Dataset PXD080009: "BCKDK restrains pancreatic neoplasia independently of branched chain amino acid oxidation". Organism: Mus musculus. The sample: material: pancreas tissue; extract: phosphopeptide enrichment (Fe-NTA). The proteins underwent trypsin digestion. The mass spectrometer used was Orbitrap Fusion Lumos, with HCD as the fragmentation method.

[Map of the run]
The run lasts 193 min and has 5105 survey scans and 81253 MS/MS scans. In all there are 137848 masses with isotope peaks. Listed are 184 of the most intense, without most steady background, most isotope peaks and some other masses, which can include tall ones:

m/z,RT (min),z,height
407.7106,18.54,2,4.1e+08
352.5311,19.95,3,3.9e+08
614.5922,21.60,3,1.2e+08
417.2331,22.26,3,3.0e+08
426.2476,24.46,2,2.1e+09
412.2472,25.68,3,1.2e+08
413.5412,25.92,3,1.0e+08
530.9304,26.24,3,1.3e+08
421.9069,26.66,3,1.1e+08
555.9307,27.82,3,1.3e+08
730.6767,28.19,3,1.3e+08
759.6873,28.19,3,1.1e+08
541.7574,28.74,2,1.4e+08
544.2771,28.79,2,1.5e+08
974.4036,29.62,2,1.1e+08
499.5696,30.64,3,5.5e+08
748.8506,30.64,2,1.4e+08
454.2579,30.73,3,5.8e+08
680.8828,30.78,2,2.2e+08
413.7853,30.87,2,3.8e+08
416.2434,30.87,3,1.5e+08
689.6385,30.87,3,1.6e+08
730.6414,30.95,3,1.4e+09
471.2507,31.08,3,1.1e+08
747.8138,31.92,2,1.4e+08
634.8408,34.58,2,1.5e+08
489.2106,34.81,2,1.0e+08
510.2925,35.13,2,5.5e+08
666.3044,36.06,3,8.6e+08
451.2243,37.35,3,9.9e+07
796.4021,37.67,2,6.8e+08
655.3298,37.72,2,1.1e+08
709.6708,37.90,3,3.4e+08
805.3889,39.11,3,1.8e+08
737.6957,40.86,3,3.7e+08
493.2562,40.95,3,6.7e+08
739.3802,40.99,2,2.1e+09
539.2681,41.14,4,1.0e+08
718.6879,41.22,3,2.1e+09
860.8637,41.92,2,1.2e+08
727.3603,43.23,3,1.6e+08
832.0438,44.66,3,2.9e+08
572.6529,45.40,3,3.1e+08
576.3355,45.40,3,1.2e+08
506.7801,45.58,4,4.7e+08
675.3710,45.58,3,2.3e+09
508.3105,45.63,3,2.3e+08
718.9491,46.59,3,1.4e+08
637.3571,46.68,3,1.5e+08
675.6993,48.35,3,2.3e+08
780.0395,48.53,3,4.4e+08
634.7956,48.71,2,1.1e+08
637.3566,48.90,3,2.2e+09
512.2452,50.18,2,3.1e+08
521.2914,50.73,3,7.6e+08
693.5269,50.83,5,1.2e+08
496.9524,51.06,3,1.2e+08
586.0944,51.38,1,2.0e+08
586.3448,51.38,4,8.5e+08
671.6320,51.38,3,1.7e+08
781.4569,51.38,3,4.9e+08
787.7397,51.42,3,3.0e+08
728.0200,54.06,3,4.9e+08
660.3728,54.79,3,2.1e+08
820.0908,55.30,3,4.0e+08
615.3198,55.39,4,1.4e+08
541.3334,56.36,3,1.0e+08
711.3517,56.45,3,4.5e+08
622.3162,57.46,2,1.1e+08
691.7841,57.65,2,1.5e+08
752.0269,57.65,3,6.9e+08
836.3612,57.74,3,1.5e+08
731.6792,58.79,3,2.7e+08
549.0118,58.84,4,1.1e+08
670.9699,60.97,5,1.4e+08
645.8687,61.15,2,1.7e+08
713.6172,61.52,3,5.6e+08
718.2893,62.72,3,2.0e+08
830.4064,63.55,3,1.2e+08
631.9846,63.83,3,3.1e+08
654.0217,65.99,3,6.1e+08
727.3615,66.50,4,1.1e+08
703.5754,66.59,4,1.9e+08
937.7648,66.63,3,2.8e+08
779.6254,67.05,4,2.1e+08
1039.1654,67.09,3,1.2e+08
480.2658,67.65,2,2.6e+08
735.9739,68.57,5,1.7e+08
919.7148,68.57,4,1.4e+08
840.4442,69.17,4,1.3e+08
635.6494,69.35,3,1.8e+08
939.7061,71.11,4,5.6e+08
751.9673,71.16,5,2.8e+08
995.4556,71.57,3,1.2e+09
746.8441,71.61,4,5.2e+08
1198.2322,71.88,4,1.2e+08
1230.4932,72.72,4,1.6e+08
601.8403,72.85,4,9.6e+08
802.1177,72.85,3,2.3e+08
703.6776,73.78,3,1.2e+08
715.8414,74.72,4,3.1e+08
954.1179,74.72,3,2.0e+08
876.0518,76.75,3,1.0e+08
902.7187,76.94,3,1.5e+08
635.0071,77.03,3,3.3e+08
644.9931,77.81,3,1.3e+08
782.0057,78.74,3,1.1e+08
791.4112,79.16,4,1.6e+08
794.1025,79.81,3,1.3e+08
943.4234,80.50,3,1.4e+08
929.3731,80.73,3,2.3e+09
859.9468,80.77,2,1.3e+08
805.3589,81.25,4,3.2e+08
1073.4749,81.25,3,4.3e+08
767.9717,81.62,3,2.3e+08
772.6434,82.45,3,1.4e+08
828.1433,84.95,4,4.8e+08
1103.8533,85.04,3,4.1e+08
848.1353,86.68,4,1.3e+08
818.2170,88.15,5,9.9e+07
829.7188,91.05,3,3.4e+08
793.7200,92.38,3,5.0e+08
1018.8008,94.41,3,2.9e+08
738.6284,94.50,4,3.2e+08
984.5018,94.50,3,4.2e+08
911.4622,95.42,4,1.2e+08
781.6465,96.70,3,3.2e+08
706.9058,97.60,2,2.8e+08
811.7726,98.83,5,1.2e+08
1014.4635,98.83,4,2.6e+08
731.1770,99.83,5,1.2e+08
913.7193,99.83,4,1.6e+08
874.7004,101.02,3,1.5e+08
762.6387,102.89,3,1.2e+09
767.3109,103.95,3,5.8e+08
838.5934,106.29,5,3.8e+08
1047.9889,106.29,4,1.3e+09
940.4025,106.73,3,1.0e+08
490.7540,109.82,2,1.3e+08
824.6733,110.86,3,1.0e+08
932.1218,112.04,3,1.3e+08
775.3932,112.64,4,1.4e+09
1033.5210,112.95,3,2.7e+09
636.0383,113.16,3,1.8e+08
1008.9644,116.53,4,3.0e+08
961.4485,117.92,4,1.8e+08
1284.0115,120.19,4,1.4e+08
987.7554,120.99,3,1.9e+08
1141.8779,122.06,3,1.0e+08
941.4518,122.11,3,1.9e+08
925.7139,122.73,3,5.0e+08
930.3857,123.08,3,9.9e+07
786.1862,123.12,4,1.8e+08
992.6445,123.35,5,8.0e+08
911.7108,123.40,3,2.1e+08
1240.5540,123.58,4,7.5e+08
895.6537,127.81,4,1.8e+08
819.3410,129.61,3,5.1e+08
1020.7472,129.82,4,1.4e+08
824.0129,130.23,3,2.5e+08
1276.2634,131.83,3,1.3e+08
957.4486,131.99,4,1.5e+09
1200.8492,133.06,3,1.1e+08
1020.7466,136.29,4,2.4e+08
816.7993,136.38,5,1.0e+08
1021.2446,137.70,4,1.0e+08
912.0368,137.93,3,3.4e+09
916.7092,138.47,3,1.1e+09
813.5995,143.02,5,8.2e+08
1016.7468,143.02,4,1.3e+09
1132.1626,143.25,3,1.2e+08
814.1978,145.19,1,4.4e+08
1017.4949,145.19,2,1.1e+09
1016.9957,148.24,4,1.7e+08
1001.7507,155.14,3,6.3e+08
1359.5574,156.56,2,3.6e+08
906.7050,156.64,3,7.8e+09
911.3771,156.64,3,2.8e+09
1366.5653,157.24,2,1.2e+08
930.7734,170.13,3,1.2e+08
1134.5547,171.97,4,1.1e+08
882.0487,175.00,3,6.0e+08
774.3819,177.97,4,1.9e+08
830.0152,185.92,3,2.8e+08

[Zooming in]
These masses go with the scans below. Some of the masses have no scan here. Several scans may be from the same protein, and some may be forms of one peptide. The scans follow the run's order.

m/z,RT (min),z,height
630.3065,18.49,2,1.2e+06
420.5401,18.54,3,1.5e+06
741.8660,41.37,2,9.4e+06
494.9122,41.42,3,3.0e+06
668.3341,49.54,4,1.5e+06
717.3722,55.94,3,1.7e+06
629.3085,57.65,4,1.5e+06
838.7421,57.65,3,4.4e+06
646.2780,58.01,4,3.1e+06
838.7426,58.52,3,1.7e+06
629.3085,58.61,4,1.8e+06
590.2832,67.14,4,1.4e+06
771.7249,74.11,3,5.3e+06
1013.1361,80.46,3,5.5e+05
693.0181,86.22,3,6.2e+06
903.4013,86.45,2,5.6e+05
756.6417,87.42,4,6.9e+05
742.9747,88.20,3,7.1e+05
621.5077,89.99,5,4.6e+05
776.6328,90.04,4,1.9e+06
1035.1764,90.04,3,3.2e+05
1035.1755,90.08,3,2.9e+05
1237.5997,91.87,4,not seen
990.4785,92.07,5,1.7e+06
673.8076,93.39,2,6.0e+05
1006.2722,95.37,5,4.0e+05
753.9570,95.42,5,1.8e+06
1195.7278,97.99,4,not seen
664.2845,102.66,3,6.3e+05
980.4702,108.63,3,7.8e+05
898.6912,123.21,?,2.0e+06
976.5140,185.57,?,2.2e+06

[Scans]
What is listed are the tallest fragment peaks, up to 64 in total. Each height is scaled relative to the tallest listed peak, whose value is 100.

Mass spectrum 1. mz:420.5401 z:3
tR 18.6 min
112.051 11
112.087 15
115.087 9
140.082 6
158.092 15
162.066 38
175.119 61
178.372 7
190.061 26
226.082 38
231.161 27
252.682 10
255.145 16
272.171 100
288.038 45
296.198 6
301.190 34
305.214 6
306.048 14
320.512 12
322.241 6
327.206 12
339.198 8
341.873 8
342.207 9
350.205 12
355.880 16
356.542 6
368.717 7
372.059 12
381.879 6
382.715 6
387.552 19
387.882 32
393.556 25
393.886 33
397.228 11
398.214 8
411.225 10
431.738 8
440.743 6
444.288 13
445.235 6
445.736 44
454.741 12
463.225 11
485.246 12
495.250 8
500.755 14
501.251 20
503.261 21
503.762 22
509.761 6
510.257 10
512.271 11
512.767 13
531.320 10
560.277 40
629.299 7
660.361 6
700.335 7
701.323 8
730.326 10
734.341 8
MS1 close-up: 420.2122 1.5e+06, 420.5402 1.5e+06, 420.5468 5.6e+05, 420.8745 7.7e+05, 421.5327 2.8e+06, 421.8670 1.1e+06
Fragment ions:
- y1 +R, 175.12
- y2 +P, 272.17
- b1²⁺ +[+304.2071]-R, 231.16
- b3²⁺ +SE, 339.20
- b4²⁺ +S, 382.72
- b5²⁺ +G, 411.23
- y1-NH3, 158.09
- y2-NH3, 255.15
- y4-H3PO4, 398.21
- y5-H3PO4, 485.25
- y7-H3PO4, 701.32
- b2-NH3, 531.32
- b3-NH3, 660.36
- b6-H3PO4²⁺, 445.74
- precursor-H3PO4³⁺, 387.88
- immonium R-NH3, 112.09
- intact tag, 305.21
Shortlist:
  [+304.2071]-RSESGS[+79.9663]PR 0.99
From: MKIAA3013 protein (Scaf11, Q6ZPE9)

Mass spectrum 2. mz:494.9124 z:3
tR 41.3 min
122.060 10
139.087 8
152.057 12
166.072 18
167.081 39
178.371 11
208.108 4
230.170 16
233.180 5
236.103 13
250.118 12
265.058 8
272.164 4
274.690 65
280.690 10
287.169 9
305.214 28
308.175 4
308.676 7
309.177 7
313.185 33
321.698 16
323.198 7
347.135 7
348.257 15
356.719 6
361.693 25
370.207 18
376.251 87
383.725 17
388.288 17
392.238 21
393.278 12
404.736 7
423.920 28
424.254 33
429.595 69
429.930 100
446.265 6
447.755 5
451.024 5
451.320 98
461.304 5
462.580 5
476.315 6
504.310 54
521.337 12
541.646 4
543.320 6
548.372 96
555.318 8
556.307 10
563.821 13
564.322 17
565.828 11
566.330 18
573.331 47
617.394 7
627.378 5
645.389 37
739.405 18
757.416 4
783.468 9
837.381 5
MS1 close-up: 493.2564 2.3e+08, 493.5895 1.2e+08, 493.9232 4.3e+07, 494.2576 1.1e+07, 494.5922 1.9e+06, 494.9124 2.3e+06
Fragment ions:
- y1 +K[+304.2071], 451.32
- y2 +P, 548.37
- y2²⁺, 274.69
- b1 +[+304.2071]-A, 376.25
- b2 +Q, 504.31
- y3-H3PO4, 617.39
- b3-H3PO4, 573.33
- b5-H3PO4, 837.38
- a1, 348.26
- a2, 476.32
- intact tag, 305.21
Shortlist:
  [+304.2071]-AQS[+79.9663]PS[+79.9663]PK[+304.2071] 0.99
From: MKIAA3013 protein (Scaf11, Q6ZPE9)

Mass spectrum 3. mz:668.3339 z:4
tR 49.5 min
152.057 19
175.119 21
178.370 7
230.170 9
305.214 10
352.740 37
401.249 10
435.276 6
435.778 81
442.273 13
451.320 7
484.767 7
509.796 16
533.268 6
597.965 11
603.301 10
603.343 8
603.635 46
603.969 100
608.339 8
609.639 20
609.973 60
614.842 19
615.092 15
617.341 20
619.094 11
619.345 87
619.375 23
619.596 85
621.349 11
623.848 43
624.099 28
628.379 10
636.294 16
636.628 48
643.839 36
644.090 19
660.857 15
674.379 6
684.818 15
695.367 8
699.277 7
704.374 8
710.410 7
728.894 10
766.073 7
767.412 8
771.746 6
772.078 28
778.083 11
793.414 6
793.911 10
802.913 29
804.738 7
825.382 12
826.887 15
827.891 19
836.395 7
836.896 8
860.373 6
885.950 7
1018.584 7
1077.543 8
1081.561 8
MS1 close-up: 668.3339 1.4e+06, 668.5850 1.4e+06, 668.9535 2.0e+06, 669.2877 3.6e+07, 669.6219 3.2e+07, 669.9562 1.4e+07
Fragment ions:
- y1 +R, 175.12
- y3²⁺ +PK[+304.2071], 352.74
- y5²⁺ +PS[+79.9663], 484.77
- b6, 1018.58
- b6²⁺, 509.80
- b8²⁺ +SQ, 617.34
- b9²⁺ +S, 660.86
- b10²⁺ +S, 704.37
- y5-H3PO4²⁺, 435.78
- b3-NH3, 674.38
- b8-H2O²⁺, 608.34
- b10-H2O²⁺, 695.37
- b12-H3PO4²⁺, 802.91
- precursor-H3PO4⁴⁺, 643.84
- intact tag, 305.21
- precursor-H3PO4⁴⁺ isotope, 644.09
Shortlist:
  [+304.2071]-RETVVESQSSQS[+79.9663]PS[+79.9663]PK[+304.2071]R 0.80
  [+304.2071]-RETVVESQSS[+79.9663]QSPS[+79.9663]PK[+304.2071]R 0.05
The peaks do not settle the modification site.
From: MKIAA3013 protein (Scaf11, Q6ZPE9)

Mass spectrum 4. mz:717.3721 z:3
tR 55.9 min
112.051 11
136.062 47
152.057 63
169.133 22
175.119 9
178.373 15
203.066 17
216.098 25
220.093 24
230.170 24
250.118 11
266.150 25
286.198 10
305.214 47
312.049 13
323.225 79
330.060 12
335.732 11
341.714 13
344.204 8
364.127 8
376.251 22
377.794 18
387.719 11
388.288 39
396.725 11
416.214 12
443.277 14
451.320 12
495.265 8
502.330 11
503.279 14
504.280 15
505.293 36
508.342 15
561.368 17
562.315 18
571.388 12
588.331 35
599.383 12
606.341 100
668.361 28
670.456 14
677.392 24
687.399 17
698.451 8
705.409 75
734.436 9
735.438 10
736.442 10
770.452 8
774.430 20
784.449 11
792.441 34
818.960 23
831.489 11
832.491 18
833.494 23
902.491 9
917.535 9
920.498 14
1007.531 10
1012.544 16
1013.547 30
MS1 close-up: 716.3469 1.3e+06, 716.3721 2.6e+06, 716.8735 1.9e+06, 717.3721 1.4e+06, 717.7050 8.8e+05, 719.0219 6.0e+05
Fragment ions:
- y2 +SN, 220.09
- y4 +PV, 416.21
- b1 +[+304.2071]-A, 376.25
- b2 +E, 505.29
- b3 +T, 606.34
- b4 +V, 705.41
- b5 +S, 792.44
- b6 +Q, 920.50
- b7 +S, 1007.53
- b9²⁺ +QK[+304.2071], 784.45
- y2-NH3, 203.07
- y6-H3PO4, 917.54
- b3-H2O, 588.33
- b4-H2O, 687.40
- b5-H2O, 774.43
- b6-H2O, 902.49
- b10-H3PO4²⁺, 818.96
- int S[+79.9663]PV, 364.13
- intact tag, 305.21
Shortlist:
  [+304.2071]-AETVSQSQK[+304.2071]S[+79.9663]PVSN 0.99
From: MKIAA3013 protein (Scaf11, Q6ZPE9)

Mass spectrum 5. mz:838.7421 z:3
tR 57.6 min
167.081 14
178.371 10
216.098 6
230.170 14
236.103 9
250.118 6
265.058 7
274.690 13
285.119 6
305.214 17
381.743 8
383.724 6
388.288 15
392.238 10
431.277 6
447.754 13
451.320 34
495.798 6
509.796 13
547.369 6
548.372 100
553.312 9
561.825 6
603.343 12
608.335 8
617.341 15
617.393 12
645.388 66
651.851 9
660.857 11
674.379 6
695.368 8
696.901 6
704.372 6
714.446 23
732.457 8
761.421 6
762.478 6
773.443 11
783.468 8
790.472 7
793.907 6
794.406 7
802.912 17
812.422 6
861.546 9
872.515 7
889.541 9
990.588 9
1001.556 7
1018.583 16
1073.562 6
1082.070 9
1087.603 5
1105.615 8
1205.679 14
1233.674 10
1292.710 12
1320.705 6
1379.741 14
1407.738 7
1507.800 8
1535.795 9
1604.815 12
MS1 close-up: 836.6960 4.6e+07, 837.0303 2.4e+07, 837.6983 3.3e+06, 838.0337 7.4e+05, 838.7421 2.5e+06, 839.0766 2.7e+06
Fragment ions:
- y1 +K[+304.2071], 451.32
- y2 +P, 548.37
- y2²⁺, 274.69
- y4 +PS[+79.9663], 812.42
- b4, 790.47
- b5 +V, 889.54
- b6 +E, 1018.58
- b6²⁺, 509.80
- b7 +S, 1105.62
- b7²⁺, 553.31
- b8 +Q, 1233.67
- b8²⁺, 617.34
- b9 +S, 1320.71
- b9²⁺, 660.86
- b10 +S, 1407.74
- b10²⁺, 704.37
- b11 +Q, 1535.80
- y3-H3PO4, 617.39
- y4-H3PO4, 714.45
- y4-H2O, 794.41
- b3-NH3, 674.38
- b4-NH3, 773.44
- b5-NH3, 872.52
- b6-NH3, 1001.56
- b7-H2O, 1087.60
- b8-H2O²⁺, 608.34
- b9-H2O²⁺, 651.85
- b10-H2O²⁺, 695.37
- b12-H3PO4, 1604.82
- b12-H3PO4²⁺, 802.91
- a4, 762.48
- a5, 861.55
- a6, 990.59
- a8, 1205.68
- a9, 1292.71
- a10, 1379.74
- a11, 1507.80
- int SQ, 216.10
- int S[+79.9663]P, 265.06
- intact tag, 305.21
Shortlist:
  [+304.2071]-RETVVESQSSQS[+79.9663]PS[+79.9663]PK[+304.2071] 0.99
From: MKIAA3013 protein (Scaf11, Q6ZPE9)

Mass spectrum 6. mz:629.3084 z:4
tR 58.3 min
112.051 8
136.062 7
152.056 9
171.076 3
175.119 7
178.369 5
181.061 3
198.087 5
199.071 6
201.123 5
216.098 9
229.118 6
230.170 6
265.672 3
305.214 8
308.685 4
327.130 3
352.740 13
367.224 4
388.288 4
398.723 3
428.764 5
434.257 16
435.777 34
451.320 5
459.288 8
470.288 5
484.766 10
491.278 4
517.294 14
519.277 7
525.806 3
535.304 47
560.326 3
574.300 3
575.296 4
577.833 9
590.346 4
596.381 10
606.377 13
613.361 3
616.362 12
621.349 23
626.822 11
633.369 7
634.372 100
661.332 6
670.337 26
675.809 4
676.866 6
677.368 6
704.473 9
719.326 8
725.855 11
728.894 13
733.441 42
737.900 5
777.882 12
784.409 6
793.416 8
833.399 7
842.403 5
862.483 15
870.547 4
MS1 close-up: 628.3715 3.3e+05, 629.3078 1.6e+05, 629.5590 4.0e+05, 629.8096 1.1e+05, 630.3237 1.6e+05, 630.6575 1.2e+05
Fragment ions:
- y1 +R, 175.12
- y3 +PK[+304.2071], 704.47
- y3²⁺, 352.74
- y5²⁺ +PS[+79.9663], 484.77
- y8²⁺ +SQS[+79.9663], 675.81
- y9²⁺ +S, 719.33
- b1 +[+304.2071]-E, 434.26
- b2 +T, 535.30
- b3 +V, 634.37
- b4 +V, 733.44
- b5 +E, 862.48
- y5-H3PO4, 870.55
- y5-H3PO4²⁺, 435.78
- y6-H3PO4²⁺, 519.28
- y8-H3PO4²⁺, 626.82
- y9-H3PO4²⁺, 670.34
- y11-H3PO4²⁺, 777.88
- y12-H3PO4²⁺, 842.40
- b2-H2O, 517.29
- b3-H2O, 616.36
- a3, 606.38
- int SQ-H2O, 198.09
- int TV, 201.12
- int SQ, 216.10
- int VE, 229.12
- intact tag, 305.21
Shortlist:
  [+304.2071]-ETVVESQSSQS[+79.9663]PS[+79.9663]PK[+304.2071]R 0.98
From: MKIAA3013 protein (Scaf11, Q6ZPE9)

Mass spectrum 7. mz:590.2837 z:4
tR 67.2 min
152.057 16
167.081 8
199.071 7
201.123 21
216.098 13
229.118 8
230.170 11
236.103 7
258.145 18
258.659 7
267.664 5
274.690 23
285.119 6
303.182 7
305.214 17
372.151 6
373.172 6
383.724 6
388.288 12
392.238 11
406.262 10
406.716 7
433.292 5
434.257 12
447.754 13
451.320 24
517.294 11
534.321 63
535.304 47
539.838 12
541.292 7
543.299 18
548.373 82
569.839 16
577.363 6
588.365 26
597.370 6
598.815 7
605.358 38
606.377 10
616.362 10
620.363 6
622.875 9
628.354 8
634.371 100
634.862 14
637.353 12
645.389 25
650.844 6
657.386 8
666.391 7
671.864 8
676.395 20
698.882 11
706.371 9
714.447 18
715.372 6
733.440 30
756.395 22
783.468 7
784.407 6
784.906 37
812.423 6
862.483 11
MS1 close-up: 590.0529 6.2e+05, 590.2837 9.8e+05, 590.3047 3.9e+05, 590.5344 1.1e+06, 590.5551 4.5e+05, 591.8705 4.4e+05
Against scan 5, this peptide measures about 156.10 Da lighter. Shared peaks include that scan's y1, y2, y2²⁺ and y4. Moved by the same mass: scan 5's b4 to 634.37 (b3 here), b5 to 733.44 (b4 here), b6 to 862.48 (b5 here).
Fragment ions:
- y1 +K[+304.2071], 451.32
- y2 +P, 548.37
- y2²⁺, 274.69
- y3 +S[+79.9663], 715.37
- y4 +P, 812.42
- y4²⁺, 406.72
- b1 +[+304.2071]-E, 434.26
- b2 +T, 535.30
- b3 +V, 634.37
- b4 +V, 733.44
- b5 +E, 862.48
- y4-H3PO4, 714.45
- b2-H2O, 517.29
- b3-H2O, 616.36
- a1, 406.26
- a3, 606.38
- intact tag, 305.21
Shortlist:
  [+304.2071]-ETVVESQSSQS[+79.9663]PS[+79.9663]PK[+304.2071] 0.55
  [+304.2071]-ETVVES[+79.9663]QSSQSPS[+79.9663]PK[+304.2071] 0.15
  [+304.2071]-ETVVESQSS[+79.9663]QSPS[+79.9663]PK[+304.2071] 0.15
  [+304.2071]-ETVVESQS[+79.9663]SQSPS[+79.9663]PK[+304.2071] 0.10
The peaks do not settle the modification site.
From: MKIAA3013 protein (Scaf11, Q6ZPE9)

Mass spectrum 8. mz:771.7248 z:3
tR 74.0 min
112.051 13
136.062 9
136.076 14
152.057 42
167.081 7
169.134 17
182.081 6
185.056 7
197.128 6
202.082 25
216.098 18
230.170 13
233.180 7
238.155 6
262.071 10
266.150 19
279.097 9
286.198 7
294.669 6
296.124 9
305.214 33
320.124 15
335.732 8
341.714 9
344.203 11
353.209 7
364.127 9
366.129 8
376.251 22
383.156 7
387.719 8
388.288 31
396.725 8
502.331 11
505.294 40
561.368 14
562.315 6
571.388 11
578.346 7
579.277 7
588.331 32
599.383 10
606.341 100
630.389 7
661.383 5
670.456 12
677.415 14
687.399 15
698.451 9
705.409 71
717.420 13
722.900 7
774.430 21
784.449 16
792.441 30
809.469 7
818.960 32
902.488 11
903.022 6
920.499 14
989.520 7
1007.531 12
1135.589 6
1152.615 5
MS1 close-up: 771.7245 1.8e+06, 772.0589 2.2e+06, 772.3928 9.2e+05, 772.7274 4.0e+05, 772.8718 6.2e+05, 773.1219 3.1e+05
Relative to scan 4, this peptide measures about 163.06 Da heavier. Recurring here: scan 4's b1, b2, b3, b4, b5, b6, b7 and b9²⁺. Moved by the same mass: that scan's y2 to 383.16 (y3 here), y4 to 579.28 (y5 here).
Fragment ions:
- y1 +Y, 182.08
- y2 +N, 296.12
- y3 +S, 383.16
- y5 +PV, 579.28
- b1 +[+304.2071]-A, 376.25
- b2 +E, 505.29
- b3 +T, 606.34
- b4 +V, 705.41
- b5 +S, 792.44
- b6 +Q, 920.50
- b7 +S, 1007.53
- b8 +Q, 1135.59
- b9²⁺ +K[+304.2071], 784.45
- y2-NH3, 279.10
- y3-NH3, 366.13
- b3-H2O, 588.33
- b4-H2O, 687.40
- b5-H2O, 774.43
- b6-H2O, 902.49
- b7-H2O, 989.52
- b10-H3PO4²⁺, 818.96
- a3, 578.35
- a4, 677.42
- int PV-CO, 169.13
- int PV, 197.13
- int SN, 202.08
- int SQ, 216.10
- int S[+79.9663]PV, 364.13
- int QK[+304.2071], 561.37
- immonium Y, 136.08
- intact tag, 305.21
Shortlist:
  [+304.2071]-AETVSQSQK[+304.2071]S[+79.9663]PVSNY 0.99
From: MKIAA3013 protein (Scaf11, Q6ZPE9)

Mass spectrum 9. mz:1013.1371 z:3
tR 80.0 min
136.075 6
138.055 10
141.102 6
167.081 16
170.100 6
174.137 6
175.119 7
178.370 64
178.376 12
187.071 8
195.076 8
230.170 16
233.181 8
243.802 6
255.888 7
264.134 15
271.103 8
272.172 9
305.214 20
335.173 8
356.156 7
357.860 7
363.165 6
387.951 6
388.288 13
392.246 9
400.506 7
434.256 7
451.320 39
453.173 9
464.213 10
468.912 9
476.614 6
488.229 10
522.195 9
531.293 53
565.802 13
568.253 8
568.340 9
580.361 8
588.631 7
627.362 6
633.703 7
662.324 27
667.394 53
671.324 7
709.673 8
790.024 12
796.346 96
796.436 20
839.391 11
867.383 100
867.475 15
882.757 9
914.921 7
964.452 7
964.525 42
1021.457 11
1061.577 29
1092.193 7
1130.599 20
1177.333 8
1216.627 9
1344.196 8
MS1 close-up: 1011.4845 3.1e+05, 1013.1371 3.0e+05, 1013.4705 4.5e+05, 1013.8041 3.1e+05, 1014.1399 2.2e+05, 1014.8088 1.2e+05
Fragment ions:
- y1 +K[+304.2071], 451.32
- y2 +E, 580.36
- y3 +S, 667.39
- y4 +E, 796.44
- y5 +A, 867.48
- y6 +P, 964.53
- y7 +P, 1061.58
- y7²⁺, 531.29
- b1 +[+304.2071]-S, 392.25
- b4 +EC[+57.0215]D, 796.35
- b5 +A, 867.38
- b7 +PG, 1021.46
- y8-H3PO4, 1130.60
- y8-H3PO4²⁺, 565.80
- y9-H2O²⁺, 662.32
- a5, 839.39
- int DA, 187.07
- int PGNS, 356.16
- intact tag, 305.21
Shortlist:
  [+304.2071]-SEC[+57.0215]DAPGNSNSSVSIS[+79.9663]PPAESEK[+304.2071] 0.90
From: MKIAA3013 protein (Scaf11, Q6ZPE9)

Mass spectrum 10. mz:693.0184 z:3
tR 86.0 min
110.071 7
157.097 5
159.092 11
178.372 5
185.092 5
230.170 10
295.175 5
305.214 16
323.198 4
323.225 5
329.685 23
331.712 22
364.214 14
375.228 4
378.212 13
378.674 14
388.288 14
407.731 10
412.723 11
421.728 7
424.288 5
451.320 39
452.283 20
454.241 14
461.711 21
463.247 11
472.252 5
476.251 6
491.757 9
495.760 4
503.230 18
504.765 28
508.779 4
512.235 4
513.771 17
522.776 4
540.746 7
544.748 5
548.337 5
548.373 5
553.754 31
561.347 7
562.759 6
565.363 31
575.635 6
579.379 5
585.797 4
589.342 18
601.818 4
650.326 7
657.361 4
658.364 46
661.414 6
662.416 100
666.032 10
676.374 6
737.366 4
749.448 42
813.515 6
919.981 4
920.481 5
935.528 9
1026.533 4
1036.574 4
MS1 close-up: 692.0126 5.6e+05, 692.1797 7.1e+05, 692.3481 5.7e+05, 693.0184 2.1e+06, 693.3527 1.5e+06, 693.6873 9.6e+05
Fragment ions:
- y1 +K[+304.2071], 451.32
- y2 +N, 565.36
- y3 +P, 662.42
- y3²⁺, 331.71
- y4 +S, 749.45
- y4²⁺, 375.23
- y5 +W, 935.53
- y6 +T, 1036.57
- b1 +[+304.2071]-F, 452.28
- b2 +H, 589.34
- b2²⁺, 295.18
- b3²⁺ +S[+79.9663], 378.67
- y2-NH3, 548.34
- y3-NH3²⁺, 323.20
- b3-H3PO4, 658.36
- b3-H3PO4²⁺, 329.69
- b4-H3PO4²⁺, 378.21
- b5-H3PO4²⁺, 421.73
- b5-H2O²⁺, 461.71
- b6-H3PO4²⁺, 472.25
- b6-H2O²⁺, 512.24
- b7-H3PO4²⁺, 522.78
- b7-H2O²⁺, 562.76
- a1, 424.29
- a2, 561.35
- int PS-CO, 157.10
- int PS, 185.09
- immonium H, 110.07
- immonium W, 159.09
- intact tag, 305.21
Shortlist:
  [+304.2071]-FHS[+79.9663]PSTTWSPNK[+304.2071] 0.99
From: MKIAA3013 protein (Scaf11, Q6ZPE9)

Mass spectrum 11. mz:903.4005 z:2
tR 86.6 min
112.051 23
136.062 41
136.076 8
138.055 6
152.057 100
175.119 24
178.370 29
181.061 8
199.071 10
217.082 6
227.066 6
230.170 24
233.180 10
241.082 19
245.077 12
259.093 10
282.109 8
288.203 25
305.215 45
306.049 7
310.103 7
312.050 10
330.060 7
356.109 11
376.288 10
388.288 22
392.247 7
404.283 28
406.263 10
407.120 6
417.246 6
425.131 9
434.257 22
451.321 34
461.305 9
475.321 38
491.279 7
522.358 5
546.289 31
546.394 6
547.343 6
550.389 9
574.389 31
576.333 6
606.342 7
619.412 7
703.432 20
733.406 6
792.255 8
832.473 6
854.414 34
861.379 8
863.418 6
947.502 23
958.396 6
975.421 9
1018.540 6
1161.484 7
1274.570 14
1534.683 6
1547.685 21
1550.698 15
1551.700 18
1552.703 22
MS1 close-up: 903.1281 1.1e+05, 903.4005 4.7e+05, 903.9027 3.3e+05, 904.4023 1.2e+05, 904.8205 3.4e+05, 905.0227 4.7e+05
Fragment ions:
- y1 +R, 175.12
- y2 +L, 288.20
- y3 +E, 417.25
- y4 +E, 546.29
- b1 +[+304.2071]-E, 434.26
- b2 +L, 547.34
- b4 +GE, 733.41
- y7-H3PO4, 861.38
- y8-H3PO4, 975.42
- y10-H3PO4, 1161.48
- y11-H3PO4, 1274.57
- a1, 406.26
- precursor-H3PO4²⁺, 854.41
- intact tag, 305.22
Shortlist:
  [+304.2071]-ELGENMS[+79.9663]DEELR 0.99
From: Centrin-3 (Cetn3, O35648)

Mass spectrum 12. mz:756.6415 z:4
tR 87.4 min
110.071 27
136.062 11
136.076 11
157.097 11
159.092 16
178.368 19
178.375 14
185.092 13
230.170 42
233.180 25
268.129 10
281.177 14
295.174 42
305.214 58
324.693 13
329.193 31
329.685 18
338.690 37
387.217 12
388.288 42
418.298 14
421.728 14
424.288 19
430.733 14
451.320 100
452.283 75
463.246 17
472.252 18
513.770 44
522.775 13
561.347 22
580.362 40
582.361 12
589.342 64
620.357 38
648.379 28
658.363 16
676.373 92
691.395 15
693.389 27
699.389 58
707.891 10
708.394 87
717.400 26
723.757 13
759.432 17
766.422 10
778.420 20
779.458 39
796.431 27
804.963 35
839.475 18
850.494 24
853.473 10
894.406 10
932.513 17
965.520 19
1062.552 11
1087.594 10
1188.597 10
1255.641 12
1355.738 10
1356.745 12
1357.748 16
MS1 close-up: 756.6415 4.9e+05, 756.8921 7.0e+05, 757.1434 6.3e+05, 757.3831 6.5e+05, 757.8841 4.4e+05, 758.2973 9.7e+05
Against scan 10, this peptide measures about 946.50 Da heavier. The peaks in common include scan 10's b1, b2, b2²⁺ and y1. Shifted by that mass, divided by the ion's charge: that scan's y3²⁺ to 804.96 (y9²⁺ here).
Fragment ions:
- y1 +K[+304.2071], 451.32
- y2 +E, 580.36
- y4 +AQ, 779.46
- y5 +A, 850.49
- y6 +D, 965.52
- y9²⁺ +PNK[+304.2071], 804.96
- b1 +[+304.2071]-F, 452.28
- b2 +H, 589.34
- b2²⁺, 295.17
- b3 +S, 676.37
- b3²⁺, 338.69
- b4²⁺ +P, 387.22
- b5²⁺ +S, 430.73
- b7 +TT, 1062.55
- y3-NH3, 691.40
- y10-H3PO4²⁺, 839.48
- y11-H3PO4²⁺, 932.51
- b3-H2O, 658.36
- b3-H2O²⁺, 329.69
- b5-H2O²⁺, 421.73
- b6-H2O²⁺, 472.25
- b7-H2O²⁺, 522.78
- a1, 424.29
- a2, 561.35
- a3, 648.38
- int SP-CO, 157.10
- int SP, 185.09
- int PNK[+304.2071]D, 759.43
- immonium H, 110.07
- immonium W, 159.09
- intact tag, 305.21
Shortlist:
  [+304.2071]-FHSPSTTWS[+79.9663]PNK[+304.2071]DAAQEK[+304.2071] 0.90
  [+304.2071]-FHSPS[+79.9663]TTWSPNK[+304.2071]DAAQEK[+304.2071] 0.05
The peaks do not settle the modification site.
From: MKIAA3013 protein (Scaf11, Q6ZPE9)

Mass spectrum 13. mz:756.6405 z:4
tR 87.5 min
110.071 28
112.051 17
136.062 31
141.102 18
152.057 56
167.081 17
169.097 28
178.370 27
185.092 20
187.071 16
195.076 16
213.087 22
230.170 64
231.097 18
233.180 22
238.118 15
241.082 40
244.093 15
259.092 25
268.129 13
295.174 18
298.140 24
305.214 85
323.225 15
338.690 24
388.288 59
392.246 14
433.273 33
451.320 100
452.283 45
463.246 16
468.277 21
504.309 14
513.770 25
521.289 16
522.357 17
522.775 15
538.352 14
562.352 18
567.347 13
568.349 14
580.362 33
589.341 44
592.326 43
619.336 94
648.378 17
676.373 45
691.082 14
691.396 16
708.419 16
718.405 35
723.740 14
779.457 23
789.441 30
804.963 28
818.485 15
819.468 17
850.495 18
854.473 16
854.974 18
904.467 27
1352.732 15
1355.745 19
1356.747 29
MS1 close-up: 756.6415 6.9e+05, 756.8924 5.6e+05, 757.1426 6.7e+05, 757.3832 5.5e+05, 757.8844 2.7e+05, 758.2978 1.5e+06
Fragment ions:
- y1 +K[+304.2071], 451.32
- y2 +E, 580.36
- y3 +Q, 708.42
- y4 +A, 779.46
- y5 +A, 850.50
- y9²⁺, 804.96
- b1 +[+304.2071]-F, 452.28
- b2 +H, 589.34
- b2²⁺, 295.17
- b3 +S, 676.37
- b3²⁺, 338.69
- y2-H2O, 562.35
- y3-NH3, 691.40
- b7-H3PO4²⁺, 522.78
- a3, 648.38
- immonium H, 110.07
- intact tag, 305.21
Shortlist:
  [+304.2071]-FHSPS[+79.9663]TTWSPNK[+304.2071]DAAQEK[+304.2071] 0.40
  [+304.2071]-FHSPSTT[+79.9663]WSPNK[+304.2071]DAAQEK[+304.2071] 0.25
  [+304.2071]-FHSPST[+79.9663]TWSPNK[+304.2071]DAAQEK[+304.2071] 0.25
  [+304.2071]-FHSPSTTWS[+79.9663]PNK[+304.2071]DAAQEK[+304.2071] 0.15
The peaks do not settle the modification site.
From: MKIAA3013 protein (Scaf11, Q6ZPE9)

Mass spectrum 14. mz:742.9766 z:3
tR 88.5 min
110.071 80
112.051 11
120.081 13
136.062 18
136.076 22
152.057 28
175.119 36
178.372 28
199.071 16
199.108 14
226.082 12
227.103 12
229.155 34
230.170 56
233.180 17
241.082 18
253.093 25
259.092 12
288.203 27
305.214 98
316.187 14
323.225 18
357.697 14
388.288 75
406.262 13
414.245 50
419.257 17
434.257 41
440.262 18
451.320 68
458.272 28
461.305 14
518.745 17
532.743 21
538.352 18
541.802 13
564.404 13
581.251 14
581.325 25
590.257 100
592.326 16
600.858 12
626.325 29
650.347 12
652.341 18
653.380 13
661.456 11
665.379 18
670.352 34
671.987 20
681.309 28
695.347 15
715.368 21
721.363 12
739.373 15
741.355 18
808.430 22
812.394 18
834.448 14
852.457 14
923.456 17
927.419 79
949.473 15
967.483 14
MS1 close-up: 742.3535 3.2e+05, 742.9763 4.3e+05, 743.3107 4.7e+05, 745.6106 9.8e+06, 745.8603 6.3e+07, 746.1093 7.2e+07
Fragment ions:
- y1 +R, 175.12
- y2 +L, 288.20
- b1 +[+304.2071]-E, 434.26
- b2 +F, 581.33
- b3 +C[+57.0215], 741.36
- b4 +A, 812.39
- b5 +D, 927.42
- b6²⁺ +H, 532.74
- b7²⁺ +D, 590.26
- y4-H3PO4, 458.27
- y6-H3PO4, 670.35
- b7-H2O²⁺, 581.25
- b9-H3PO4²⁺, 681.31
- a1, 406.26
- immonium H, 110.07
- immonium F, 120.08
- intact tag, 305.21
Shortlist:
  [+304.2071]-EFC[+57.0215]ADHDIS[+79.9663]PDTS[+79.9663]LR 0.75
  [+304.2071]-EFC[+57.0215]ADHDIS[+79.9663]PDT[+79.9663]SLR 0.25
The peaks do not settle the modification site.
From: MKIAA3013 protein (Scaf11, Q6ZPE9)

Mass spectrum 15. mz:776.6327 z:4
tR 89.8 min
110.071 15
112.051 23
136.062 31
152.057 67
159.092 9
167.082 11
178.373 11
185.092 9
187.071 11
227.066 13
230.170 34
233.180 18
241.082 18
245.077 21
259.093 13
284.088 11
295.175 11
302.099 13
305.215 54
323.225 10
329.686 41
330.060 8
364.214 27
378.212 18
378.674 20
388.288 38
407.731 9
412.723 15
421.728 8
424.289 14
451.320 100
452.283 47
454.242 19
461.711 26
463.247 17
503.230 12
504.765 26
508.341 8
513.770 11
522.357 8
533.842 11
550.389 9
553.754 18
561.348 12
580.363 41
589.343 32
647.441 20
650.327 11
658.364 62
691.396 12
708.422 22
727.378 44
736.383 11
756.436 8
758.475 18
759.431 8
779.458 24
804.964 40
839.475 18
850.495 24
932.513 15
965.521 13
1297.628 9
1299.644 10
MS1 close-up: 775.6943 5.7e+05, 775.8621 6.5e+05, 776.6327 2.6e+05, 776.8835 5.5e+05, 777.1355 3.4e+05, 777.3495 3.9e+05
Compared with scan 12, the neutral mass is about 79.96 Da heavier. Shared peaks include that scan's b2, b2²⁺, y1, y2, y4, y5, y6 and y9²⁺. Shifted by that mass, divided by the ion's charge: that scan's b3²⁺ to 378.67.
Fragment ions:
- y1 +K[+304.2071], 451.32
- y2 +E, 580.36
- y3 +Q, 708.42
- y4 +A, 779.46
- y5 +A, 850.50
- y6 +D, 965.52
- y8²⁺ +NK[+304.2071], 756.44
- y9²⁺ +P, 804.96
- b1 +[+304.2071]-F, 452.28
- b2 +H, 589.34
- b2²⁺, 295.18
- b3²⁺ +S[+79.9663], 378.67
- y3-NH3, 691.40
- y10-H3PO4²⁺, 839.48
- y11-H3PO4²⁺, 932.51
- b3-H3PO4, 658.36
- b3-H3PO4²⁺, 329.69
- b4-H3PO4²⁺, 378.21
- b5-H3PO4²⁺, 421.73
- b5-H2O²⁺, 461.71
- a1, 424.29
- a2, 561.35
- int PS-H2O, 167.08
- int PS, 185.09
- int DA, 187.07
- int PNK[+304.2071]D, 759.43
- immonium H, 110.07
- immonium W, 159.09
- intact tag, 305.22
Shortlist:
  [+304.2071]-FHS[+79.9663]PSTTWS[+79.9663]PNK[+304.2071]DAAQEK[+304.2071] 0.98
From: MKIAA3013 protein (Scaf11, Q6ZPE9)

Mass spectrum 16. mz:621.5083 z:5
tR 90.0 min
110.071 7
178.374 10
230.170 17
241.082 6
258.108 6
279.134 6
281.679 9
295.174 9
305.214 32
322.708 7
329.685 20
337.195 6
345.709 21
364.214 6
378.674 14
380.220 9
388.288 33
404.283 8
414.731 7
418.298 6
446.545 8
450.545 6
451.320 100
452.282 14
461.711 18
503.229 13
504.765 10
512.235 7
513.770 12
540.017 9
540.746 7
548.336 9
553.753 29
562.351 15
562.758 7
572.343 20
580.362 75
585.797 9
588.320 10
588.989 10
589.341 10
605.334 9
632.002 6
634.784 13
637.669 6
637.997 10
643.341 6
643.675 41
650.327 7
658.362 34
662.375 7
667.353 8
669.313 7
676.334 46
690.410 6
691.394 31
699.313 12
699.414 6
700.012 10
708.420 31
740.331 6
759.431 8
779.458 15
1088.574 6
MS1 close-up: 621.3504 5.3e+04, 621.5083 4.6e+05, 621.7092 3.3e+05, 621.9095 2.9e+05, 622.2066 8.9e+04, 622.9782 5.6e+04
The same neutral mass as scan 15, at another charge and at about the same time. A modification may sit on another residue here, which would move the fragments between the two sites. Recurring here: scan 15's b1, b2, b2²⁺, b3²⁺, y1, y2, y3 and y4.
Fragment ions:
- y1 +K[+304.2071], 451.32
- y2 +E, 580.36
- y3 +Q, 708.42
- y4 +A, 779.46
- y7²⁺ +K[+304.2071]DA, 699.41
- b1 +[+304.2071]-F, 452.28
- b2 +H, 589.34
- b2²⁺, 295.17
- b3²⁺ +S[+79.9663], 378.67
- y2-H2O, 562.35
- y2-H2O²⁺, 281.68
- y3-H2O, 690.41
- y3-NH3, 691.39
- y3-H2O²⁺, 345.71
- b3-H3PO4, 658.36
- b3-H3PO4²⁺, 329.69
- b5-H3PO4²⁺, 461.71
- b6-H3PO4²⁺, 512.24
- b7-H3PO4²⁺, 562.76
- b9-H3PO4²⁺, 699.31
- int QE, 258.11
- int K[+304.2071]D, 548.34
- int NK[+304.2071]D, 662.38
- int PNK[+304.2071]D, 759.43
- immonium H, 110.07
- intact tag, 305.21
Shortlist:
  [+304.2071]-FHS[+79.9663]PS[+79.9663]TTWSPNK[+304.2071]DAAQEK[+304.2071] 0.95
From: MKIAA3013 protein (Scaf11, Q6ZPE9)

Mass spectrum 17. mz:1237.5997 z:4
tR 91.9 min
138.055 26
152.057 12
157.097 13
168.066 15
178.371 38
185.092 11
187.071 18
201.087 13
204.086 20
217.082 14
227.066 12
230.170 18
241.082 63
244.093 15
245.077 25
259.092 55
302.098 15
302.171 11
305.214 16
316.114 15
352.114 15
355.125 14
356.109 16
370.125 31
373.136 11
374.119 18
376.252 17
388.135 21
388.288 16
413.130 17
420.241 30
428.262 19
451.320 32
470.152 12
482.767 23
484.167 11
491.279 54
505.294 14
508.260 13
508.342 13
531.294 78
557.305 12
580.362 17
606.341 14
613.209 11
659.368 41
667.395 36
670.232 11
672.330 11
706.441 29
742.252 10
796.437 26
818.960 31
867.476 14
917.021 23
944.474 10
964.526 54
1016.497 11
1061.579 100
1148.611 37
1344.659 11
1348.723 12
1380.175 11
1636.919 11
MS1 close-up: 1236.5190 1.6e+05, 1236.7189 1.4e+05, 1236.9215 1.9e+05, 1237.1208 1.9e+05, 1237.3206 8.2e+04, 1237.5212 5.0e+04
Relative to scan 9, the neutral mass is about 1909.98 Da heavier. Recurring here: that scan's y1, y2, y3, y4, y5, y6, y7 and y7²⁺.
Fragment ions:
- y1 +K[+304.2071], 451.32
- y2 +E, 580.36
- y3 +S, 667.40
- y4 +E, 796.44
- y5 +A, 867.48
- y6 +P, 964.53
- y6²⁺, 482.77
- y7 +P, 1061.58
- y7²⁺, 531.29
- y8 +S, 1148.61
- y10 +SI, 1348.72
- b1 +[+304.2071]-A, 376.25
- b2 +E, 505.29
- b3 +T, 606.34
- b10-H3PO4, 1636.92
- b10-H3PO4²⁺, 818.96
- b12-H3PO4²⁺, 917.02
- b19-H3PO4²⁺, 1344.66
- b20-H3PO4²⁺, 1380.18
- intact tag, 305.21
Shortlist:
  [+304.2071]-AETVS[+79.9663]QSQK[+304.2071]SPVSNYSEC[+57.0215]DAPGNSNSSVSISPPAESEK[+304.2071] 0.55
  [+304.2071]-AETVSQSQK[+304.2071]S[+79.9663]PVSNYSEC[+57.0215]DAPGNSNSSVSISPPAESEK[+304.2071] 0.20
  [+304.2071]-AETVSQS[+79.9663]QK[+304.2071]SPVSNYSEC[+57.0215]DAPGNSNSSVSISPPAESEK[+304.2071] 0.15
The peaks do not settle the modification site.
From: MKIAA3013 protein (Scaf11, Q6ZPE9)

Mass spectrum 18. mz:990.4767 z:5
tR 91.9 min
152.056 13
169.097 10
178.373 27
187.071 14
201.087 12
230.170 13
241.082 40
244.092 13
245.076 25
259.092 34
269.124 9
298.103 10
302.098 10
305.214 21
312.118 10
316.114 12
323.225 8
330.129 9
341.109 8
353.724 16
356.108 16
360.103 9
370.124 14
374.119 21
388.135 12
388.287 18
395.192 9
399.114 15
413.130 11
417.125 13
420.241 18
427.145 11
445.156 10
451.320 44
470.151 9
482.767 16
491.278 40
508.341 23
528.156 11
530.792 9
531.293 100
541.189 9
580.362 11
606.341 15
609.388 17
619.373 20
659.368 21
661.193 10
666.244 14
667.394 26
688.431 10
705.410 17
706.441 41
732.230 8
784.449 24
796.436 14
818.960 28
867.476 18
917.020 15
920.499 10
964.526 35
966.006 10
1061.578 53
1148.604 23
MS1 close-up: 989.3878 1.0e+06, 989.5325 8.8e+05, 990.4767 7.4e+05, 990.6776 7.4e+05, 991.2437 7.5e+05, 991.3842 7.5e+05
Fragment ions:
- y1 +K[+304.2071], 451.32
- y2 +E, 580.36
- y3 +S, 667.39
- y4 +E, 796.44
- y5 +A, 867.48
- y6 +P, 964.53
- y6²⁺, 482.77
- y7 +P, 1061.58
- y7²⁺, 531.29
- y8 +S, 1148.60
- b3 +[+304.2071]-AET, 606.34
- b4 +V, 705.41
- b6 +SQ, 920.50
- b9²⁺ +SQK[+304.2071], 784.45
- b12²⁺ +S[+79.9663]PV, 966.01
- b10-H3PO4²⁺, 818.96
- b12-H3PO4²⁺, 917.02
- int PGN, 269.12
- int PPAE, 395.19
- intact tag, 305.21
Shortlist:
  [+304.2071]-AETVSQSQK[+304.2071]S[+79.9663]PVSNYSEC[+57.0215]DAPGNSNSSVSISPPAESEK[+304.2071] at M+1 0.30
  [+304.2071]-AETVSQSQK[+304.2071]S[+79.9663]PVSNYSEC[+57.0215]DAPGNSN[+0.9840]SSVSISPPAESEK[+304.2071] 0.20
  [+304.2071]-AETVSQSQK[+304.2071]S[+79.9663]PVSNYSEC[+57.0215]DAPGN[+0.9840]SNSSVSISPPAESEK[+304.2071] 0.20
  [+304.2071]-AETVSQSQK[+304.2071]S[+79.9663]PVSN[+0.9840]YSEC[+57.0215]DAPGNSNSSVSISPPAESEK[+304.2071] 0.15
  something unlisted 0.15
A deamidated peptide is hard to tell from a heavier isotope of the unmodified one.
From: MKIAA3013 protein (Scaf11, Q6ZPE9)

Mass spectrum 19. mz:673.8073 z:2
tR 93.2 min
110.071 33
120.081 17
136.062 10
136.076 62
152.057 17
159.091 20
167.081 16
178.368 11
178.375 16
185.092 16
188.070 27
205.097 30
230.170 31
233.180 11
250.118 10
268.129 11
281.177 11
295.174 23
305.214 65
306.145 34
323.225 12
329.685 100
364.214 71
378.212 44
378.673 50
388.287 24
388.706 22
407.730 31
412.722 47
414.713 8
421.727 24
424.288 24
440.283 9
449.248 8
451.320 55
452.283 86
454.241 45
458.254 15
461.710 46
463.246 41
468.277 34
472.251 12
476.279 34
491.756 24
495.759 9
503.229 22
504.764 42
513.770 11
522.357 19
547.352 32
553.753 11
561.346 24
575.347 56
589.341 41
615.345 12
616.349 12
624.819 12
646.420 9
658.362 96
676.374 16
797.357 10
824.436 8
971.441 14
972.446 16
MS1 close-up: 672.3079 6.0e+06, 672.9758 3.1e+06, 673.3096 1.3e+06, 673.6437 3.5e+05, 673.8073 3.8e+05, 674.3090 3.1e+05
Compared with scan 10, the neutral mass is about 730.43 Da lighter. Recurring here: scan 10's b1 and b2. Moved by the same mass: that scan's y5 to 205.10 (y1 here), y6 to 306.15 (y2 here).
Fragment ions:
- y1 +W, 205.10
- y2 +T, 306.15
- b1 +[+304.2071]-F, 452.28
- b2 +H, 589.34
- y7-H3PO4, 797.36
- b3-H3PO4, 658.36
- b4-H3PO4²⁺, 378.21
- b5-H3PO4²⁺, 421.73
- b5-H2O²⁺, 461.71
- b6-H3PO4²⁺, 472.25
- a1, 424.29
- a2, 561.35
- precursor-H3PO4²⁺, 624.82
- immonium H, 110.07
- immonium F, 120.08
- immonium W, 159.09
- intact tag, 305.21
Shortlist:
  [+304.2071]-FHS[+79.9663]PSTTW 0.99
From: MKIAA3013 protein (Scaf11, Q6ZPE9)

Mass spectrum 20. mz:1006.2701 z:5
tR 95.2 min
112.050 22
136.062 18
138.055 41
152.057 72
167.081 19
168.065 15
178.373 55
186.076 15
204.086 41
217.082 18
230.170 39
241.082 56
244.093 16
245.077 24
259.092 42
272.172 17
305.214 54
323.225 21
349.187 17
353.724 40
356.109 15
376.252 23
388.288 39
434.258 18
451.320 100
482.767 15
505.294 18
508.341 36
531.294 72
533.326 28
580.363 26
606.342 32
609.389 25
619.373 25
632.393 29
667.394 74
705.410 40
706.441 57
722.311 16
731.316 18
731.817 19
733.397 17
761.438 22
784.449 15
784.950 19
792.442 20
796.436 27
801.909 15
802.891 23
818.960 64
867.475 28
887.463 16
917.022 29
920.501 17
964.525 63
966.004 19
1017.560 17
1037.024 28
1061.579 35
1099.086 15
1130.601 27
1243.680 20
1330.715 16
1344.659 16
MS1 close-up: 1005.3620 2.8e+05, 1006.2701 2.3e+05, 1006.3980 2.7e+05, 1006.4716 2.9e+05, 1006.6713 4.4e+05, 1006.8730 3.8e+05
Compared with scan 9, this peptide measures about 1989.92 Da heavier. The peaks in common include scan 9's y1, y2, y3, y4, y5, y6, y7 and y7²⁺.
Fragment ions:
- y1 +K[+304.2071], 451.32
- y2 +E, 580.36
- y3 +S, 667.39
- y4 +E, 796.44
- y5 +A, 867.48
- y6 +P, 964.53
- y6²⁺, 482.77
- y7 +P, 1061.58
- y7²⁺, 531.29
- b1 +[+304.2071]-A, 376.25
- b2 +E, 505.29
- b3 +T, 606.34
- b4 +V, 705.41
- b5 +S, 792.44
- b6 +Q, 920.50
- b9²⁺ +SQK[+304.2071], 784.45
- b12²⁺ +S[+79.9663]PV, 966.00
- y8-H3PO4, 1130.60
- y9-H3PO4, 1243.68
- y10-H3PO4, 1330.72
- y18-H3PO4²⁺, 1037.02
- b10-H3PO4²⁺, 818.96
- b12-H3PO4²⁺, 917.02
- b14-H3PO4²⁺, 1017.56
- b15-H3PO4²⁺, 1099.09
- b19-H3PO4²⁺, 1344.66
- int SE, 217.08
- intact tag, 305.21
- b9²⁺ isotope, 784.95
Shortlist:
  [+304.2071]-AETVSQSQK[+304.2071]S[+79.9663]PVSNYSEC[+57.0215]DAPGNSNSSVSIS[+79.9663]PPAESEK[+304.2071] 0.85
  [+304.2071]-AETVSQS[+79.9663]QK[+304.2071]SPVSNYSEC[+57.0215]DAPGNSNSSVSIS[+79.9663]PPAESEK[+304.2071] 0.05
The peaks do not settle the modification site.
From: MKIAA3013 protein (Scaf11, Q6ZPE9)

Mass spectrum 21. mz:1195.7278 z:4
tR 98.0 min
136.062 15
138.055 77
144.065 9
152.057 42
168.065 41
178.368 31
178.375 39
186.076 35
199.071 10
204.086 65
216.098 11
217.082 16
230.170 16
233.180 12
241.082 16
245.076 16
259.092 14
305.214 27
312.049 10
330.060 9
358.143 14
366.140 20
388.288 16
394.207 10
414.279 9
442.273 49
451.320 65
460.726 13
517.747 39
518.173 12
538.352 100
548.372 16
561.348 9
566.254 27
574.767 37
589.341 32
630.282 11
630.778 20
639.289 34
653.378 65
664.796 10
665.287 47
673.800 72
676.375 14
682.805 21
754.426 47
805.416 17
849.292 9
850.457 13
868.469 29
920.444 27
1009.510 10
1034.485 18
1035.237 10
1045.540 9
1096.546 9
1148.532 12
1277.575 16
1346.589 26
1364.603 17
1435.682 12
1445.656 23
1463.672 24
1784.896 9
Fragment ions:
- y1 +K[+304.2071], 451.32
- y2 +S, 538.35
- y3 +D, 653.38
- y4 +T, 754.43
- y5 +N, 868.47
- b1 +[+304.2071]-H, 442.27
- b2 +F, 589.34
- b3 +S, 676.38
- b4 +E, 805.42
- b5 +D, 920.44
- b5²⁺, 460.73
- b6 +N, 1034.49
- b6²⁺, 517.75
- b7 +N, 1148.53
- b7²⁺, 574.77
- b8 +E, 1277.58
- b8²⁺, 639.29
- b9 +S, 1364.60
- b9²⁺, 682.81
- b10 +V, 1463.67
- y5-H2O, 850.46
- y7-NH3, 1009.51
- y8-NH3, 1096.55
- b4-H2O²⁺, 394.21
- b7-NH3²⁺, 566.25
- b8-H2O²⁺, 630.28
- b8-NH3²⁺, 630.78
- b9-H2O, 1346.59
- b9-H2O²⁺, 673.80
- b10-H2O, 1445.66
- a1, 414.28
- a2, 561.35
- a10, 1435.68
- int SE-H2O, 199.07
- int NT, 216.10
- int SE, 217.08
- int ED, 245.08
- int PME, 358.14
- int PMEC[+57.0215], 518.17
- intact tag, 305.21
Shortlist:
  [+304.2071]-HFSEDNNESVPMEC[+57.0215]DS[+79.9663]FC[+57.0215]S[+79.9663]DQNESEVESSANTDSK[+304.2071] 0.15
  [+304.2071]-HFSEDNNESVPMEC[+57.0215]DS[+79.9663]FC[+57.0215]SDQNES[+79.9663]EVESSANTDSK[+304.2071] 0.15
  [+304.2071]-HFSEDNNESVPMEC[+57.0215]DSFC[+57.0215]SDQNESEVES[+79.9663]S[+79.9663]ANTDSK[+304.2071] 0.10
  [+304.2071]-HFSEDNNESVPMEC[+57.0215]DSFC[+57.0215]S[+79.9663]DQNES[+79.9663]EVESSANTDSK[+304.2071] 0.10
  something unlisted 0.50
The peaks do not settle the modification site.
From: MKIAA3013 protein (Scaf11, Q6ZPE9), if the peptide is right

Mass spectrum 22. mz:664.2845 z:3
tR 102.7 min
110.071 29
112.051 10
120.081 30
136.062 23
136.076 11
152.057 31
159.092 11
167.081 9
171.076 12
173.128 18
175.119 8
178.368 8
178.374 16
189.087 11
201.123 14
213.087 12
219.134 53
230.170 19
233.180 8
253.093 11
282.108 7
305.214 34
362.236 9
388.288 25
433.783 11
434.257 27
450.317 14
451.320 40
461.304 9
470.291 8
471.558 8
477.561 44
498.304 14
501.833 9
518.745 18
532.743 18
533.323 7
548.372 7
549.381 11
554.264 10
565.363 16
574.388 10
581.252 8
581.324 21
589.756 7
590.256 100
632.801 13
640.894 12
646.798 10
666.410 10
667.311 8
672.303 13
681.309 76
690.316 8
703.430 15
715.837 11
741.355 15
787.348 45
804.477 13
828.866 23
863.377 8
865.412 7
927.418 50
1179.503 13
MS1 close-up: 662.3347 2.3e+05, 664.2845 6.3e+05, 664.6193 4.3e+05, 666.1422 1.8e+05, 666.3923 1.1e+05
Fragment ions:
- y2 +SL, 219.13
- b1 +[+304.2071]-E, 434.26
- b2 +F, 581.32
- b3 +C[+57.0215], 741.36
- b5 +AD, 927.42
- b6²⁺ +H, 532.74
- b7 +D, 1179.50
- b7²⁺, 590.26
- b8²⁺ +I, 646.80
- y2-H2O, 201.12
- b7-H2O²⁺, 581.25
- b9-H3PO4²⁺, 681.31
- b11-H3PO4²⁺, 787.35
- int TS-H2O, 171.08
- int TS, 189.09
- int PD, 213.09
- int DH, 253.09
- immonium H, 110.07
- immonium F, 120.08
- intact tag, 305.21
Shortlist:
  [+304.2071]-EFC[+57.0215]ADHDIS[+79.9663]PDTSL 0.99
From: MKIAA3013 protein (Scaf11, Q6ZPE9)

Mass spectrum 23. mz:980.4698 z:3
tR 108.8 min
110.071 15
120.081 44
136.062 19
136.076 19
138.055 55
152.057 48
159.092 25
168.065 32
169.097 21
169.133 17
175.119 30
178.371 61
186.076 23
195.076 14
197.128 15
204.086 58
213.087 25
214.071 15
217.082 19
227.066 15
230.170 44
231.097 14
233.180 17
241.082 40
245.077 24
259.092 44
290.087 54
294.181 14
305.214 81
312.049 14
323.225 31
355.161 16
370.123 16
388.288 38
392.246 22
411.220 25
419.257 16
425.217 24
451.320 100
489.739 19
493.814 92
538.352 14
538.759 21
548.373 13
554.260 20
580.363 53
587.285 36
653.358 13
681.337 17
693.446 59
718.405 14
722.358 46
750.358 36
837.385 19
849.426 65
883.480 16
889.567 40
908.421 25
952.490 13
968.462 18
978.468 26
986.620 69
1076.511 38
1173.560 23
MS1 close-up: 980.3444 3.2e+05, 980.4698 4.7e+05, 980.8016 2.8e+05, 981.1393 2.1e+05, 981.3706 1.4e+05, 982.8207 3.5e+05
Fragment ions:
- y1 +K[+304.2071], 451.32
- y2 +E, 580.36
- y3 +L, 693.45
- y5 +PV, 889.57
- y6 +P, 986.62
- y6²⁺, 493.81
- b1 +[+304.2071]-S, 392.25
- b4 +SSD, 681.34
- b5-H3PO4, 750.36
- b6-H3PO4, 849.43
- b7-H3PO4, 978.47
- int PPV, 294.18
- intact tag, 305.21
Shortlist:
  [+304.2071]-SSSDS[+79.9663]VEEETVDSDTPPVLEK[+304.2071] at M+1 0.95
From: MKIAA3013 protein (Scaf11, Q6ZPE9)

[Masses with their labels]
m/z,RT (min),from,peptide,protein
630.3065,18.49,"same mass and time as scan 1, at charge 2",[+304.2071]-RSESGS[+79.9663]PR,Scaf11
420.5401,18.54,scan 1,[+304.2071]-RSESGS[+79.9663]PR,Scaf11
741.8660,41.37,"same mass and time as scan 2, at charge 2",[+304.2071]-AQS[+79.9663]PS[+79.9663]PK[+304.2071],Scaf11
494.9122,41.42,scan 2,[+304.2071]-AQS[+79.9663]PS[+79.9663]PK[+304.2071],Scaf11
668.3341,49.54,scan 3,[+304.2071]-RETVVESQSSQS[+79.9663]PS[+79.9663]PK[+304.2071]R (site uncertain),Scaf11
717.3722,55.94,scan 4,[+304.2071]-AETVSQSQK[+304.2071]S[+79.9663]PVSN,Scaf11
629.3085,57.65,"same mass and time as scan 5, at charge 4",[+304.2071]-RETVVESQSSQS[+79.9663]PS[+79.9663]PK[+304.2071],Scaf11
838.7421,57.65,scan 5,[+304.2071]-RETVVESQSSQS[+79.9663]PS[+79.9663]PK[+304.2071],Scaf11
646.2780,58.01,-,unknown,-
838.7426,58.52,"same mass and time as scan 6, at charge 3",[+304.2071]-ETVVESQSSQS[+79.9663]PS[+79.9663]PK[+304.2071]R,Scaf11
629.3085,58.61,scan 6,[+304.2071]-ETVVESQSSQS[+79.9663]PS[+79.9663]PK[+304.2071]R,Scaf11
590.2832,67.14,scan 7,[+304.2071]-ETVVESQSSQS[+79.9663]PS[+79.9663]PK[+304.2071] (site uncertain),Scaf11
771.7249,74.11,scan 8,[+304.2071]-AETVSQSQK[+304.2071]S[+79.9663]PVSNY,Scaf11
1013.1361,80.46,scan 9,[+304.2071]-SEC[+57.0215]DAPGNSNSSVSIS[+79.9663]PPAESEK[+304.2071],Scaf11
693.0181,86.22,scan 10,[+304.2071]-FHS[+79.9663]PSTTWSPNK[+304.2071],Scaf11
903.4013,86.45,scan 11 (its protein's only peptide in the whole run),[+304.2071]-ELGENMS[+79.9663]DEELR,Cetn3 (rests on one peptide)
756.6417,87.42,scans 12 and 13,[+304.2071]-FHSPSTTWS[+79.9663]PNK[+304.2071]DAAQEK[+304.2071] (site uncertain),Scaf11
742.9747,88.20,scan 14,[+304.2071]-EFC[+57.0215]ADHDIS[+79.9663]PDTS[+79.9663]LR (site uncertain),Scaf11
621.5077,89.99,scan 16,[+304.2071]-FHS[+79.9663]PS[+79.9663]TTWSPNK[+304.2071]DAAQEK[+304.2071],Scaf11
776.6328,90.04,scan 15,[+304.2071]-FHS[+79.9663]PSTTWS[+79.9663]PNK[+304.2071]DAAQEK[+304.2071],Scaf11
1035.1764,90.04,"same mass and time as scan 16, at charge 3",[+304.2071]-FHS[+79.9663]PS[+79.9663]TTWSPNK[+304.2071]DAAQEK[+304.2071],Scaf11
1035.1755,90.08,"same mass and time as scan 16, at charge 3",[+304.2071]-FHS[+79.9663]PS[+79.9663]TTWSPNK[+304.2071]DAAQEK[+304.2071],Scaf11
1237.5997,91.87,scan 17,[+304.2071]-AETVS[+79.9663]QSQK[+304.2071]SPVSNYSEC[+57.0215]DAPGNSNSSVSISPPAESEK[+304.2071] (site uncertain),Scaf11
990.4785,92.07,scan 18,[+304.2071]-AETVSQSQK[+304.2071]S[+79.9663]PVSNYSEC[+57.0215]DAPGNSNSSVSISPPAESEK[+304.2071] at M+1 (uncertain),Scaf11
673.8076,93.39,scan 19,[+304.2071]-FHS[+79.9663]PSTTW,Scaf11
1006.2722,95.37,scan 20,[+304.2071]-AETVSQSQK[+304.2071]S[+79.9663]PVSNYSEC[+57.0215]DAPGNSNSSVSIS[+79.9663]PPAESEK[+304.2071] (site uncertain),Scaf11
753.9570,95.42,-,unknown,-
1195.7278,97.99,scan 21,[+304.2071]-HFSEDNNESVPMEC[+57.0215]DS[+79.9663]FC[+57.0215]S[+79.9663]DQNESEVESSANTDSK[+304.2071] (only a guess),"Scaf11, if the peptide is right"
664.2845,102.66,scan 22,[+304.2071]-EFC[+57.0215]ADHDIS[+79.9663]PDTSL,Scaf11
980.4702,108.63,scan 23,[+304.2071]-SSSDS[+79.9663]VEEETVDSDTPPVLEK[+304.2071] at M+1,Scaf11
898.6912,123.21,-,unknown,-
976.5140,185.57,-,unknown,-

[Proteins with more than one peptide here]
- Scans 1, 2, 3, 4, 5, 6, 7, 8, 9, 10, 12, 13, 14, 15, 16, 17, 18, 19, 20, 22 and 23: 16 peptides of MKIAA3013 protein (Scaf11, Q6ZPE9). These scans cover residues 354-391, 425-445, 517-531, 846-863, 866-889 and 927-934 of its 1461 residues. Scan 21 may belong here too.